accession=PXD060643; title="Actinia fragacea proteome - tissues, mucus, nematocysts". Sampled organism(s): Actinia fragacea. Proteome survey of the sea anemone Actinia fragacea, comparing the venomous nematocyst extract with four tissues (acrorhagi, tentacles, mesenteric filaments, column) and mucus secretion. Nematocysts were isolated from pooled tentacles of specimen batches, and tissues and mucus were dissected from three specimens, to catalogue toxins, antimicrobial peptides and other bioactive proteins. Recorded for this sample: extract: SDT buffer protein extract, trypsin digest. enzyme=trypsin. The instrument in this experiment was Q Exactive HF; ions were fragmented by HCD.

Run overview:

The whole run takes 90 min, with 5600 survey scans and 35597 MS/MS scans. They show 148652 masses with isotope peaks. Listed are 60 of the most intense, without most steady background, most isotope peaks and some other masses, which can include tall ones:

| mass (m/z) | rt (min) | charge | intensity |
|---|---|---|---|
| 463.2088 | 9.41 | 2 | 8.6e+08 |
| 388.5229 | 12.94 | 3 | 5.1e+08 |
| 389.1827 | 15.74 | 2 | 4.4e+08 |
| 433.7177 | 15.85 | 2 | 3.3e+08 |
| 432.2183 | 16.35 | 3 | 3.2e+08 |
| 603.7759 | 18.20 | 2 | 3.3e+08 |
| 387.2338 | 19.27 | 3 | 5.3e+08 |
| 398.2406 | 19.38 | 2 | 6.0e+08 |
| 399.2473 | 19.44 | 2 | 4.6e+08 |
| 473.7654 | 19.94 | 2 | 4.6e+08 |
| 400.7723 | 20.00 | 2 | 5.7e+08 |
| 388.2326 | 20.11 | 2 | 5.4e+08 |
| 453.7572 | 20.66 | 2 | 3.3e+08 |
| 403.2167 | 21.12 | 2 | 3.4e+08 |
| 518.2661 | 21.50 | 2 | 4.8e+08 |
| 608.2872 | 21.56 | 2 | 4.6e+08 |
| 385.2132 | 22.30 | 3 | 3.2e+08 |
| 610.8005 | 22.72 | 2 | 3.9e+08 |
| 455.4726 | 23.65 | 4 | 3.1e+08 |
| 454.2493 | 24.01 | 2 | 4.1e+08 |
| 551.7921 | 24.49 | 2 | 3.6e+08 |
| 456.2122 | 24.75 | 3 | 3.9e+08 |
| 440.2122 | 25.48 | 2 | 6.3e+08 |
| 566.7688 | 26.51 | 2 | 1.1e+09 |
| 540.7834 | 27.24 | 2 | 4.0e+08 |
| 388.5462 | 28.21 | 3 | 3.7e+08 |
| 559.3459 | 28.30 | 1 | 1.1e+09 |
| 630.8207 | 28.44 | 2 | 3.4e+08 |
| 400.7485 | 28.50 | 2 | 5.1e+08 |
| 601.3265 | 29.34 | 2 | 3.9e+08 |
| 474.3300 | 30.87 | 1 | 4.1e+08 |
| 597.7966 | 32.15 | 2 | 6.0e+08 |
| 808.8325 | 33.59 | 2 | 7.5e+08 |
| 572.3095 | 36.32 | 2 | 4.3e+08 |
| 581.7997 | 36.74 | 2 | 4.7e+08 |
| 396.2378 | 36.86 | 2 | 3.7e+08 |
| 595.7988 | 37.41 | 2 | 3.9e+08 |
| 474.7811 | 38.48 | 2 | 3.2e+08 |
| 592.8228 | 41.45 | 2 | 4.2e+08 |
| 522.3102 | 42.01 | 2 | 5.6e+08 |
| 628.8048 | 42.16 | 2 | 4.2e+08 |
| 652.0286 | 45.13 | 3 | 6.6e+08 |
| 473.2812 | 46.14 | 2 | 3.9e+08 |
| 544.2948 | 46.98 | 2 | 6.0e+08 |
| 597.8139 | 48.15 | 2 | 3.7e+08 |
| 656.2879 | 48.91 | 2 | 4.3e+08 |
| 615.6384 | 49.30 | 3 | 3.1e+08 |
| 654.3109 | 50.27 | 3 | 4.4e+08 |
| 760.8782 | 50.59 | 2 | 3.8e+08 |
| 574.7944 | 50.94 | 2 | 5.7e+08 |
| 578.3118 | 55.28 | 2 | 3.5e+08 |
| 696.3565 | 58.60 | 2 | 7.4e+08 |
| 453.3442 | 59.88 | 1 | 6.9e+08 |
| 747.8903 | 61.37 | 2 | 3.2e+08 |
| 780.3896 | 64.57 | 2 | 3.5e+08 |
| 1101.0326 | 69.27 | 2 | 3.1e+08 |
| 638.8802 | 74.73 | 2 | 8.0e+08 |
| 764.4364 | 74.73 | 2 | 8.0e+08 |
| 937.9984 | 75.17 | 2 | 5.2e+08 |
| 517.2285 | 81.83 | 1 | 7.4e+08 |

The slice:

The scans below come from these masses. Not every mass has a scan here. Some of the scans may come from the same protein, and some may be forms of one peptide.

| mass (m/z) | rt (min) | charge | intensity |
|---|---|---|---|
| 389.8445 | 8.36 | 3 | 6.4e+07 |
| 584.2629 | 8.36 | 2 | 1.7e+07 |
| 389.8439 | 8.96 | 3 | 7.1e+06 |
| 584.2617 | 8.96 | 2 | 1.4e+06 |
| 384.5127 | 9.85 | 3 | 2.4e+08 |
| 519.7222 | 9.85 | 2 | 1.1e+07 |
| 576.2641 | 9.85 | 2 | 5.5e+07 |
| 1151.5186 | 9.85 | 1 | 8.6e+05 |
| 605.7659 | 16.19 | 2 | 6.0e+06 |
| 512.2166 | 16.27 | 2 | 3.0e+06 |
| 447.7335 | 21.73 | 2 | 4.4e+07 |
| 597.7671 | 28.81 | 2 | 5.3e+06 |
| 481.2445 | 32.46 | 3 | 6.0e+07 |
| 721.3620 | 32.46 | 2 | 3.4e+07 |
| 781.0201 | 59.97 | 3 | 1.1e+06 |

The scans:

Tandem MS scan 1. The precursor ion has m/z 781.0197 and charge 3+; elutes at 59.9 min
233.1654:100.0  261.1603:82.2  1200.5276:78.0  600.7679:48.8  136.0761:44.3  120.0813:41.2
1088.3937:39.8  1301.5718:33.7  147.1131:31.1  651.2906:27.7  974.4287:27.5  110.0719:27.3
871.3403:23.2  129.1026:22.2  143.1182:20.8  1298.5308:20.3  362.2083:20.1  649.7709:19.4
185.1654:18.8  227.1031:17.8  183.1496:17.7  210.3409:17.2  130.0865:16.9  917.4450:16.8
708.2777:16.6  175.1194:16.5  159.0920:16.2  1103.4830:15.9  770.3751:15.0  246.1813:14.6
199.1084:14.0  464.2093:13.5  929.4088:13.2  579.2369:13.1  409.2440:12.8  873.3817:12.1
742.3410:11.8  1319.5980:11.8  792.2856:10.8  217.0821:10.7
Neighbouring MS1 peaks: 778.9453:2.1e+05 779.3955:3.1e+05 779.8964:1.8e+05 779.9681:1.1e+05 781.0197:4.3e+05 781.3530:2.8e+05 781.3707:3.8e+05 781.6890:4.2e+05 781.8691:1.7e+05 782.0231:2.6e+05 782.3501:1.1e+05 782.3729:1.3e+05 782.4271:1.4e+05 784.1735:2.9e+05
Sequence: no peptide assigned

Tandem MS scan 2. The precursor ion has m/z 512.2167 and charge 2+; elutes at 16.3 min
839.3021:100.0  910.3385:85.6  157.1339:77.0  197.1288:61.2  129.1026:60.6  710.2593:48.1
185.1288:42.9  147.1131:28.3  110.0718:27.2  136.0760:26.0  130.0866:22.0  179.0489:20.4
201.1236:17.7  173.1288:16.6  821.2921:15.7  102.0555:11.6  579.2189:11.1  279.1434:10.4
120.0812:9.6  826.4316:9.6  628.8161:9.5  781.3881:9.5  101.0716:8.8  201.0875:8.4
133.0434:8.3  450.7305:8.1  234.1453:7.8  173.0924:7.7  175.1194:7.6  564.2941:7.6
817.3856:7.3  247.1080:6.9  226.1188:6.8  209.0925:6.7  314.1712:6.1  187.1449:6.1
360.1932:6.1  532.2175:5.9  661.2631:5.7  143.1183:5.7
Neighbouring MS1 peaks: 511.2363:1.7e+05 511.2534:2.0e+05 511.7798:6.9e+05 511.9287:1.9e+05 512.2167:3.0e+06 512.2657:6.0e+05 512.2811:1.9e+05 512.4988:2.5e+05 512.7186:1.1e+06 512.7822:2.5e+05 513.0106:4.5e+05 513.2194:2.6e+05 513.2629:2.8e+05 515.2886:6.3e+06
Sequence: LAEMRDEC(+57.02)
P(correct): 0.99
Fragment assignments: 102.0555 (immonium E), 133.0434 (immonium C(cam)), 157.1339 (a(2)), 173.0924 (int AE-CO), 179.0489 (y(1)), 185.1288 (b(2)), 201.0875 (int AE), 314.1712 (b(3)), 532.2175 (int EMRD), 579.2189 (y(4)), 710.2593 (y(5)), 821.2921 (y(6)-H2O), 839.3021 (y(6)), 910.3385 (y(7))

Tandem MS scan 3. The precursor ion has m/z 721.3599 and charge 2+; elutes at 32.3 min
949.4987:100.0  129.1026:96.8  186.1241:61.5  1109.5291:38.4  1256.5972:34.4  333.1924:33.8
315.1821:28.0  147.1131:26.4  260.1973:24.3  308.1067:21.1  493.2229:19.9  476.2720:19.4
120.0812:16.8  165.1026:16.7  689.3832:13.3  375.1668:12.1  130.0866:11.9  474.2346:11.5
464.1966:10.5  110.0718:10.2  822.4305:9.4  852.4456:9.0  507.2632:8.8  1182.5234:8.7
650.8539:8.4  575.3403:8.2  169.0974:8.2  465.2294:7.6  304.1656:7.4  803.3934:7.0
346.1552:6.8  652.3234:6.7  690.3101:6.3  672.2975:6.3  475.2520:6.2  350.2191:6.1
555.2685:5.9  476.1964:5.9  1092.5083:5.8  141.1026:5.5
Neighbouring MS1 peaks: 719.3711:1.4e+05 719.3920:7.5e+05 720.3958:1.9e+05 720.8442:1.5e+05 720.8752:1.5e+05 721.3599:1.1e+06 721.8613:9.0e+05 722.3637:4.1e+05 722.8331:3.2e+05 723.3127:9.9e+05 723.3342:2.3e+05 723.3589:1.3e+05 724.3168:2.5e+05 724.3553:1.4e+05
Sequence: GKFC(+57.02)PYNVSELK
P(correct): 0.99
Fragment assignments: 120.0812 (immonium F), 129.1026 (y(1)-H2O), 130.0866 (y(1)-NH3), 147.1131 (y(1)), 169.0974 (b(2)-NH3), 186.1241 (b(2)), 260.1973 (y(2)), 308.1067 (int FC(+57.02)), 315.1821 (b(3)-H2O), 333.1924 (b(3)), 375.1668 (int PYN), 465.2294 (a(4)), 474.2346 (int PYNV), 475.2520 (y(8)(2+)), 476.1964 (b(4)-NH3), 476.2720 (y(4)), 493.2229 (b(4)), 555.2685 (y(9)(2+)), 575.3403 (y(5)), 689.3832 (y(6)), 690.3101 (int PYNVSE), 852.4456 (y(7)), 949.4987 (y(8)), 1092.5083 (y(9)-NH3), 1109.5291 (y(9)), 1182.5234 (b(10)), 1256.5972 (y(10))

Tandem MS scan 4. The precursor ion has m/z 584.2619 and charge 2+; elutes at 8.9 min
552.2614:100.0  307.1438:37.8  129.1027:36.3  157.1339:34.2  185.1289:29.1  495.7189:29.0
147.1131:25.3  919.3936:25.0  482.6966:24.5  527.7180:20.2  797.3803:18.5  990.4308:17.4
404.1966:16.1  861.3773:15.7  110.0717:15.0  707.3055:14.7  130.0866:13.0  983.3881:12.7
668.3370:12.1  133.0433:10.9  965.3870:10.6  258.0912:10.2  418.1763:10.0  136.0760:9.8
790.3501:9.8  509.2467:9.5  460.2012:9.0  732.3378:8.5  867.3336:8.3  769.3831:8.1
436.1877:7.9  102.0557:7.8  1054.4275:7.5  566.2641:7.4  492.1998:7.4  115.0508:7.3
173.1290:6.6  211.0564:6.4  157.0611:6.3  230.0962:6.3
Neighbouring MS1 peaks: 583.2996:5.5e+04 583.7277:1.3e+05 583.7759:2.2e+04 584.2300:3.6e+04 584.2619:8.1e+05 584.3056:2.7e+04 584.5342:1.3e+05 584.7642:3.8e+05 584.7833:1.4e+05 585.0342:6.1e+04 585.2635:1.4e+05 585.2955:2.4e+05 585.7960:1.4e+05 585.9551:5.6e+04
Against scan 2, the neutral mass is about 144.09 Da heavier. The peaks in common include that scan's b(2). Shifted by that mass: that scan's y(6) to 983.3881 (y(7) here), y(7) to 1054.4275 (y(8) here).
Sequence: LAEM(+15.99)RDEC(+57.02)K
P(correct): 0.99
Fragment assignments: 102.0557 (immonium E), 129.1027 (y(1)-H2O), 130.0866 (y(1)-NH3), 133.0433 (immonium C(cam)), 147.1131 (y(1)), 157.1339 (a(2)), 185.1289 (b(2)), 307.1438 (y(2)), 418.1763 (y(3)-H2O), 436.1877 (y(3)), 460.2012 (y(7)-CH4SO(2+)), 492.1998 (y(7)(2+)), 495.7189 (y(8)-CH4SO(2+)), 527.7180 (y(8)(2+)), 552.2614 (p-CH4SO(2+)), 668.3370 (b(6)-CH4SO), 707.3055 (y(5)), 732.3378 (b(6)), 790.3501 (y(6)-CH4SO), 797.3803 (b(7)-CH4SO), 861.3773 (b(7)), 919.3936 (y(7)-CH4SO), 965.3870 (y(7)-H2O), 983.3881 (y(7)), 990.4308 (y(8)-CH4SO), 1054.4275 (y(8))

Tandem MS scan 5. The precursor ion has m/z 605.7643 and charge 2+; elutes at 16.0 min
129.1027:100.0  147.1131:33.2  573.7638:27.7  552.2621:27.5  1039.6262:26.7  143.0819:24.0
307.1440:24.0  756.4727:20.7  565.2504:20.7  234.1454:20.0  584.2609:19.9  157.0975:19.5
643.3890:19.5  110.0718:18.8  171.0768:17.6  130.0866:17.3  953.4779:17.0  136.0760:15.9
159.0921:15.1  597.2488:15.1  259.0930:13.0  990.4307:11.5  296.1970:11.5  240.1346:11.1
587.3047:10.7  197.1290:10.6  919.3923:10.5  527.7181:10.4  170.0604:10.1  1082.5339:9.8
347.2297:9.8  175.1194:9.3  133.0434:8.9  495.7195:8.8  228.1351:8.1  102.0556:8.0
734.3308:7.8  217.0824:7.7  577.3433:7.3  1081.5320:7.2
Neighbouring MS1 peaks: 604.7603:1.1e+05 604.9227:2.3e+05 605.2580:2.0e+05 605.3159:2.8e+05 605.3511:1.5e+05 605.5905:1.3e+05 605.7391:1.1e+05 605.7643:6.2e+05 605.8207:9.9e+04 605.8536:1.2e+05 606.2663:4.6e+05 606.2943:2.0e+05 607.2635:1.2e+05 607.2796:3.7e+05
Against scan 4, the neutral mass is about 43.00 Da heavier. The peaks in common include that scan's y(1), y(2) and y(8)(2+). Moved by the same mass: that scan's b(2) to 228.1351.
Sequence: (+43.01)-LAEM(+15.99)RDEC(+57.02)K
P(correct): 0.90
Fragment assignments: 102.0556 (immonium E), 129.1027 (a(1)), 130.0866 (y(1)-NH3), 133.0434 (immonium C(cam)), 147.1131 (y(1)), 157.0975 (b(1)), 228.1351 (b(2)), 307.1440 (y(2)), 495.7195 (y(8)-CH4SO(2+)), 527.7181 (y(8)(2+)), 573.7638 (p-CH4SO(2+)), 597.2488 (p-NH3(2+)), 919.3923 (y(7)-CH4SO), 990.4307 (y(8)-CH4SO)

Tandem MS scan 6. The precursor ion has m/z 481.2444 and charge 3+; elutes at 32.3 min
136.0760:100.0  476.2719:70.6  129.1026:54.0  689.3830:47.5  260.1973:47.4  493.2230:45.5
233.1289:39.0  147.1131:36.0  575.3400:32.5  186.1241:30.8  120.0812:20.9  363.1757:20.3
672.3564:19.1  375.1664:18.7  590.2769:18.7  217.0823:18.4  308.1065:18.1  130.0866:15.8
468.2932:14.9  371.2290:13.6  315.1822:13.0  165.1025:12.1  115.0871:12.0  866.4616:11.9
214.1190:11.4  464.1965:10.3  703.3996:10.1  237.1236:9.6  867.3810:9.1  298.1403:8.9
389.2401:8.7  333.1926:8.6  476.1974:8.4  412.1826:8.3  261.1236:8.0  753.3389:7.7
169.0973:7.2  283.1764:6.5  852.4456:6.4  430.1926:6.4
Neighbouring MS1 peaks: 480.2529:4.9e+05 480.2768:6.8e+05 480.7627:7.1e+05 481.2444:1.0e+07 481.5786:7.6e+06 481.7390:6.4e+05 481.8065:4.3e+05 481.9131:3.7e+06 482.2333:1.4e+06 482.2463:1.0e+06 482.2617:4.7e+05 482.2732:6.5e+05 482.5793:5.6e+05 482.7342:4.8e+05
Same neutral mass as scan 3, in a different charge state and at about the same time. Shared peaks include scan 3's b(3), b(4), y(1), y(2), y(4), y(5), y(6) and y(7).
Sequence: GKFC(+57.02)PYNVSELK
P(correct): 0.99
Fragment assignments: 120.0812 (immonium F), 129.1026 (y(1)-H2O), 130.0866 (y(1)-NH3), 136.0760 (immonium Y), 147.1131 (y(1)), 169.0973 (b(2)-NH3), 186.1241 (b(2)), 214.1190 (int NV), 217.0823 (int SE), 233.1289 (int PY-CO), 260.1973 (y(2)), 261.1236 (int PY), 308.1065 (int FC(+57.02)), 315.1822 (b(3)-H2O), 333.1926 (b(3)), 371.2290 (y(3)-H2O), 375.1664 (int PYN), 389.2401 (y(3)), 430.1926 (int NVSE), 476.1974 (b(4)-NH3), 476.2719 (y(4)), 493.2230 (b(4)), 575.3400 (y(5)), 590.2769 (b(5)), 672.3564 (y(6)-NH3), 689.3830 (y(6)), 753.3389 (b(6)), 852.4456 (y(7)), 867.3810 (b(7))

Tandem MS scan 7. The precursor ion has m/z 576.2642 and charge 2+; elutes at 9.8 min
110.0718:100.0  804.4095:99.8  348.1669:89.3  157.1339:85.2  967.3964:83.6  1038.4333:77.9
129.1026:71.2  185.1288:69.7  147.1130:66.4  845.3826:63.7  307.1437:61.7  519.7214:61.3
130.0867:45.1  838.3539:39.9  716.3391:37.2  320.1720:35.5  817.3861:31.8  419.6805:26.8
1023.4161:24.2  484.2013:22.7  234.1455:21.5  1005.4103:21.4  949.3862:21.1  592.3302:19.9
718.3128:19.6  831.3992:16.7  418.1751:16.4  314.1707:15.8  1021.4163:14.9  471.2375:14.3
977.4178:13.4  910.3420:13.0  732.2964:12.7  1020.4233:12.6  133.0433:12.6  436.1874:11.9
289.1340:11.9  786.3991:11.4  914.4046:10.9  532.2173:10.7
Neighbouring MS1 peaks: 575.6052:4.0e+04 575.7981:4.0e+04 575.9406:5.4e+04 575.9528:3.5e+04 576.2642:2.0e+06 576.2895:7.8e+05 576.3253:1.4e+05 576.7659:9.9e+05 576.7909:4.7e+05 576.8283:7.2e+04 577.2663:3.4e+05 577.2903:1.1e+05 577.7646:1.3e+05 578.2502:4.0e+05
Relative to scan 4, the neutral mass is about 16.00 Da lighter. The peaks in common include scan 4's b(2), y(1), y(2) and y(3). Moved by the same mass, divided by the ion's charge: that scan's b(6) to 716.3391, b(7) to 845.3826, y(7) to 967.3964, y(7)(2+) to 484.2013, y(8) to 1038.4333.
Sequence: LAEMRDEC(+57.02)K
P(correct): 0.99
Fragment assignments: 129.1026 (y(1)-H2O), 130.0867 (y(1)-NH3), 133.0433 (immonium C(cam)), 147.1130 (y(1)), 157.1339 (a(2)), 185.1288 (b(2)), 289.1340 (y(2)-H2O), 307.1437 (y(2)), 314.1707 (b(3)), 418.1751 (y(3)-H2O), 419.6805 (y(6)(2+)), 436.1874 (y(3)), 484.2013 (y(7)(2+)), 519.7214 (y(8)(2+)), 532.2173 (int EMRD), 716.3391 (b(6)), 817.3861 (a(7)), 838.3539 (y(6)), 845.3826 (b(7)), 949.3862 (y(7)-H2O), 967.3964 (y(7)), 977.4178 (a(8)), 1005.4103 (b(8)), 1020.4233 (y(8)-H2O), 1021.4163 (y(8)-NH3), 1038.4333 (y(8))

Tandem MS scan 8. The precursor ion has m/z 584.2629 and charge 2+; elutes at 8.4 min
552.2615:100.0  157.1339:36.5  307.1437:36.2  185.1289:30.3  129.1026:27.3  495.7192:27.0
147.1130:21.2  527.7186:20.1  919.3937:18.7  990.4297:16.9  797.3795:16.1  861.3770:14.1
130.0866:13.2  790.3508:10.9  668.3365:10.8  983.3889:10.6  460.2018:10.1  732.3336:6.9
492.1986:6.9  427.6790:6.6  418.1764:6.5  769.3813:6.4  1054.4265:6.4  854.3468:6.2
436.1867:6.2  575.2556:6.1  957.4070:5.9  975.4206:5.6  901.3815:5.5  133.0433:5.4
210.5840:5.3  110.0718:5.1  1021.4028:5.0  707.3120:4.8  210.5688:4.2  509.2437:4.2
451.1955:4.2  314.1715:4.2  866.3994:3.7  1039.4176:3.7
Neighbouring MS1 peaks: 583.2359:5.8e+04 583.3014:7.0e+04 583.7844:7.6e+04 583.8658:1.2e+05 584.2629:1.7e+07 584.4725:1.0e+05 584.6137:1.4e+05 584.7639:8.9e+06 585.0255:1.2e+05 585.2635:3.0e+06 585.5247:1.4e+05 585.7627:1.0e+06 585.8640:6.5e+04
Same precursor as scan 4. Shared peaks include scan 4's y(1), y(2), y(3), y(5), y(7), y(7)(2+), y(8) and y(8)(2+).
Sequence: LAEM(+15.99)RDEC(+57.02)K
P(correct): 0.99
Fragment assignments: 129.1026 (y(1)-H2O), 130.0866 (y(1)-NH3), 133.0433 (immonium C(cam)), 147.1130 (y(1)), 157.1339 (a(2)), 185.1289 (b(2)), 307.1437 (y(2)), 314.1715 (b(3)), 418.1764 (y(3)-H2O), 427.6790 (y(6)(2+)), 436.1867 (y(3)), 460.2018 (y(7)-CH4SO(2+)), 492.1986 (y(7)(2+)), 495.7192 (y(8)-CH4SO(2+)), 527.7186 (y(8)(2+)), 552.2615 (p-CH4SO(2+)), 575.2556 (p-H2O(2+)), 668.3365 (b(6)-CH4SO), 707.3120 (y(5)), 732.3336 (b(6)), 790.3508 (y(6)-CH4SO), 797.3795 (b(7)-CH4SO), 854.3468 (y(6)), 861.3770 (b(7)), 919.3937 (y(7)-CH4SO), 957.4070 (b(8)-CH4SO), 983.3889 (y(7)), 990.4297 (y(8)-CH4SO), 1021.4028 (b(8)), 1054.4265 (y(8))

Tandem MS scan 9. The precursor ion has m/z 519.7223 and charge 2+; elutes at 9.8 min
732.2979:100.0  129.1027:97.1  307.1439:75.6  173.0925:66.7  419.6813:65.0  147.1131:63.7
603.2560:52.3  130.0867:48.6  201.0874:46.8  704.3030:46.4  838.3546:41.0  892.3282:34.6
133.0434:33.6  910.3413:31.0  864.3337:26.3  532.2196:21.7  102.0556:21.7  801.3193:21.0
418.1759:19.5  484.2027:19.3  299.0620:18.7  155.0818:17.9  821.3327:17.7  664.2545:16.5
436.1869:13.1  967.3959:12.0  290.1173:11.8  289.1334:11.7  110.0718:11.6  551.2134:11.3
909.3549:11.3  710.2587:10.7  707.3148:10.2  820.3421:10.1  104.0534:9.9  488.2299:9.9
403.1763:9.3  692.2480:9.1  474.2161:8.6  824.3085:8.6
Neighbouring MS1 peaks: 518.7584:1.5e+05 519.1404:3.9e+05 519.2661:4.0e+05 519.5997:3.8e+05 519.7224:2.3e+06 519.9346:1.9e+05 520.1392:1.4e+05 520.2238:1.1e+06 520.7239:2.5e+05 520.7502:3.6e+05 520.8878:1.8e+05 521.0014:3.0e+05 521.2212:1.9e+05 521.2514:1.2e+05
Relative to scan 7, this peptide measures about 113.08 Da lighter. The two peak together, so the shorter may have broken off the longer in the ion source. Shared peaks include scan 7's y(1), y(2), y(3), y(6), y(6)(2+), y(7) and y(7)(2+). Moved by the same mass: scan 7's b(3) to 201.0874 (b(2) here), b(6) to 603.2560 (b(5) here), b(7) to 732.2979 (b(6) here), b(8) to 892.3282 (b(7) here).
Sequence: AEMRDEC(+57.02)K
P(correct): 0.99
Fragment assignments: 102.0556 (immonium E), 104.0534 (immonium M), 129.1027 (y(1)-H2O), 130.0867 (y(1)-NH3), 133.0434 (immonium C(cam)), 147.1131 (y(1)), 173.0925 (a(2)), 201.0874 (b(2)), 289.1334 (y(2)-H2O), 290.1173 (y(2)-NH3), 307.1439 (y(2)), 403.1763 (int MRD), 418.1759 (y(3)-H2O), 419.6813 (y(6)(2+)), 436.1869 (y(3)), 484.2027 (y(7)(2+)), 488.2299 (b(4)), 532.2196 (int EMRD), 551.2134 (y(4)), 603.2560 (b(5)), 704.3030 (a(6)), 707.3148 (y(5)), 732.2979 (b(6)), 820.3421 (y(6)-H2O), 821.3327 (y(6)-NH3), 838.3546 (y(6)), 864.3337 (a(7)), 892.3282 (b(7)), 967.3959 (y(7))

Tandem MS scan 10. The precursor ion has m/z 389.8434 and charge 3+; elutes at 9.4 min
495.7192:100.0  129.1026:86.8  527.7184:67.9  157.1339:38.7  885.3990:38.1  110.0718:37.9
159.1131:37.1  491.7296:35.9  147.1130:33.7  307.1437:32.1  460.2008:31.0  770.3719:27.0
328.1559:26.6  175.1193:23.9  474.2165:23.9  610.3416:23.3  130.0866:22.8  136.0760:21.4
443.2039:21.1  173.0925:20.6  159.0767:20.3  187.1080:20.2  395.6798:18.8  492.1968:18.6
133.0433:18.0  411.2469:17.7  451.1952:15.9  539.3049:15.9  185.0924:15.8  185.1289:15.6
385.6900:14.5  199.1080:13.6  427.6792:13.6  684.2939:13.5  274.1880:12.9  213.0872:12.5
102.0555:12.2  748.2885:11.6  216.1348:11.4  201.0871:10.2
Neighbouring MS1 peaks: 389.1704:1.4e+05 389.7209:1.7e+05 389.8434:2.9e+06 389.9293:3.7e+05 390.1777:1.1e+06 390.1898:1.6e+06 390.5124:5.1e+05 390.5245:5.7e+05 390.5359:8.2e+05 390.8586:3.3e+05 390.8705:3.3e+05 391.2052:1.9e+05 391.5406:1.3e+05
Same neutral mass as scan 4, in a different charge state. The peaks in common include scan 4's b(2), y(1), y(2), y(7)(2+) and y(8)(2+).
Sequence: LAEM(+15.99)RDEC(+57.02)K
P(correct): 0.99
Fragment assignments: 102.0555 (immonium E), 129.1026 (y(1)-H2O), 130.0866 (y(1)-NH3), 133.0433 (immonium C(cam)), 147.1130 (y(1)), 157.1339 (a(2)), 185.1289 (b(2)), 307.1437 (y(2)), 395.6798 (y(6)-CH4SO(2+)), 427.6792 (y(6)(2+)), 460.2008 (y(7)-CH4SO(2+)), 492.1968 (y(7)(2+)), 495.7192 (y(8)-CH4SO(2+)), 527.7184 (y(8)(2+))
Apparently also in the isolation window: VSPDC(+57.02)AQHVR (3+, m/z 390.19): 175.1193 (y(1)), 187.1080 (b(2)), 274.1880 (y(2)), 411.2469 (y(3)), 539.3049 (y(4)), 610.3416 (y(5)), 770.3719 (y(6)), 885.3990 (y(7))

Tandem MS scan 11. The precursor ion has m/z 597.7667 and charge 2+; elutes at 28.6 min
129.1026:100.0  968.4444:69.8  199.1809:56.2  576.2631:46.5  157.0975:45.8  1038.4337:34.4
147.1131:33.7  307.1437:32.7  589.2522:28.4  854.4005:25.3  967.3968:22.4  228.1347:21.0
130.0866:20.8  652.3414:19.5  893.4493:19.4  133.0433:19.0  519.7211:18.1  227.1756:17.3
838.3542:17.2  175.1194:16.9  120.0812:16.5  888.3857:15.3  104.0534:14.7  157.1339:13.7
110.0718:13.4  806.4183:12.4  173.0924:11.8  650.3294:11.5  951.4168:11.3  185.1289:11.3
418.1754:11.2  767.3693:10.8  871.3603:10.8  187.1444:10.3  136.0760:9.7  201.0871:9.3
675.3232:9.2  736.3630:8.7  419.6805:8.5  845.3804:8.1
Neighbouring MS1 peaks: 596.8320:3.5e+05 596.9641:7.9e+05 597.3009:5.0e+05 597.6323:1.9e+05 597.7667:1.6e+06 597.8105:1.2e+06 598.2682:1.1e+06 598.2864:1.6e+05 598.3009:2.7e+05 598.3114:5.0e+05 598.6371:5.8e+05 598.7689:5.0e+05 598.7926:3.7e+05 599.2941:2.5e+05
Compared with scan 5, the neutral mass is about 16.00 Da lighter. Shared peaks include scan 5's b(1), b(2), y(1) and y(2). Shifted by that mass, divided by the ion's charge: scan 5's y(8)(2+) to 519.7211.
Sequence: (+43.01)-LAEMRDEC(+57.02)K
P(correct): 0.90
Fragment assignments: 104.0534 (immonium M), 129.1026 (a(1)), 130.0866 (y(1)-NH3), 133.0433 (immonium C(cam)), 147.1131 (y(1)), 157.0975 (b(1)), 173.0924 (int AE-CO), 201.0871 (int AE), 228.1347 (b(2)), 307.1437 (y(2)), 418.1754 (y(3)-H2O), 419.6805 (y(6)(2+)), 519.7211 (y(8)(2+)), 589.2522 (p-NH3(2+)), 838.3542 (y(6)), 871.3603 (b(7)-NH3), 888.3857 (b(7)), 967.3968 (y(7)), 1038.4337 (y(8))

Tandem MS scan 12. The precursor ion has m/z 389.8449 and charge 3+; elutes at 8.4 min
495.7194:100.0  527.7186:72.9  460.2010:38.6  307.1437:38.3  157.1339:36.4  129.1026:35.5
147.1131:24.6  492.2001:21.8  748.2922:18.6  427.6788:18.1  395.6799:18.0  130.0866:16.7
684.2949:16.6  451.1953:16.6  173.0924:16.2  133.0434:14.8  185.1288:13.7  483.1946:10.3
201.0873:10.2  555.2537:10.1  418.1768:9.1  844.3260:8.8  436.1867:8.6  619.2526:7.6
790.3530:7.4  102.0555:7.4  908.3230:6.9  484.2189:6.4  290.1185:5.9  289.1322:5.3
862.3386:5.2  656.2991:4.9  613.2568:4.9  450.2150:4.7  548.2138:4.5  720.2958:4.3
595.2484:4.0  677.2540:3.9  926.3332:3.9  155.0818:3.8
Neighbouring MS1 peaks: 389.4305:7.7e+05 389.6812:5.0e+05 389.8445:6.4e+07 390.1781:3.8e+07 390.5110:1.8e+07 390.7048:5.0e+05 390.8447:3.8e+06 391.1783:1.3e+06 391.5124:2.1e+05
The same neutral mass as scan 8, in a different charge state and at about the same time. The peaks in common include that scan's b(2), y(1), y(2), y(3), y(6)(2+), y(7)(2+) and y(8)(2+).
Sequence: LAEM(+15.99)RDEC(+57.02)K
P(correct): 0.99
Fragment assignments: 102.0555 (immonium E), 129.1026 (y(1)-H2O), 130.0866 (y(1)-NH3), 133.0434 (immonium C(cam)), 147.1131 (y(1)), 157.1339 (a(2)), 173.0924 (int AE-CO), 185.1288 (b(2)), 201.0873 (int AE), 289.1322 (y(2)-H2O), 290.1185 (y(2)-NH3), 307.1437 (y(2)), 395.6799 (y(6)-CH4SO(2+)), 418.1768 (y(3)-H2O), 427.6788 (y(6)(2+)), 436.1867 (y(3)), 460.2010 (y(7)-CH4SO(2+)), 483.1946 (y(7)-H2O(2+)), 492.2001 (y(7)(2+)), 495.7194 (y(8)-CH4SO(2+)), 527.7186 (y(8)(2+)), 548.2138 (int EM(+15.99)RD), 790.3530 (y(6)-CH4SO)

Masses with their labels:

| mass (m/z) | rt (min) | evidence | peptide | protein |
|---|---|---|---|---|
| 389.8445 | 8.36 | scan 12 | LAEM(+15.99)RDEC(+57.02)K | Uncharacterized protein LOC116290938 (A0A6P8HMQ5) |
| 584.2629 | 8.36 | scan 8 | LAEM(+15.99)RDEC(+57.02)K | Uncharacterized protein LOC116290938 (A0A6P8HMQ5) |
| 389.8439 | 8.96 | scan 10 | LAEM(+15.99)RDEC(+57.02)K | Uncharacterized protein LOC116290938 (A0A6P8HMQ5) |
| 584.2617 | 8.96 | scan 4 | LAEM(+15.99)RDEC(+57.02)K | Uncharacterized protein LOC116290938 (A0A6P8HMQ5) |
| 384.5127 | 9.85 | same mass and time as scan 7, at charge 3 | LAEMRDEC(+57.02)K | Uncharacterized protein LOC116290938 (A0A6P8HMQ5) |
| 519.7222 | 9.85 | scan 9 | AEMRDEC(+57.02)K | Uncharacterized protein LOC116290938 (A0A6P8HMQ5) |
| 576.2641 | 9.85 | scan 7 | LAEMRDEC(+57.02)K | Uncharacterized protein LOC116290938 (A0A6P8HMQ5) |
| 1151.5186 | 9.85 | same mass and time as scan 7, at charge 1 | LAEMRDEC(+57.02)K | Uncharacterized protein LOC116290938 (A0A6P8HMQ5) |
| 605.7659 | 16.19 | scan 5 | (+43.01)-LAEM(+15.99)RDEC(+57.02)K | Uncharacterized protein LOC116290938 (A0A6P8HMQ5) |
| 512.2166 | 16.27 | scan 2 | LAEMRDEC(+57.02) | Uncharacterized protein LOC116290938 (A0A6P8HMQ5) |
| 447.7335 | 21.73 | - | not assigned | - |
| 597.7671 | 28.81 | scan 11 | (+43.01)-LAEMRDEC(+57.02)K | Uncharacterized protein LOC116290938 (A0A6P8HMQ5) |
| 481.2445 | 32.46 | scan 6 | GKFC(+57.02)PYNVSELK | Uncharacterized protein LOC116290938 (A0A6P8HMQ5) |
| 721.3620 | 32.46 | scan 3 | GKFC(+57.02)PYNVSELK | Uncharacterized protein LOC116290938 (A0A6P8HMQ5) |
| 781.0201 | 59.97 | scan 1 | not assigned | - |

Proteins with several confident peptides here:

- Scans 2, 3, 4, 5, 6, 7, 8, 9, 10, 11 and 12: 4 peptides of Uncharacterized protein LOC116290938 (LOC116290938, A0A6P8HMQ5, Actinia tenebrosa). These scans cover residues 360-371 and 399-407 of its 676 residues.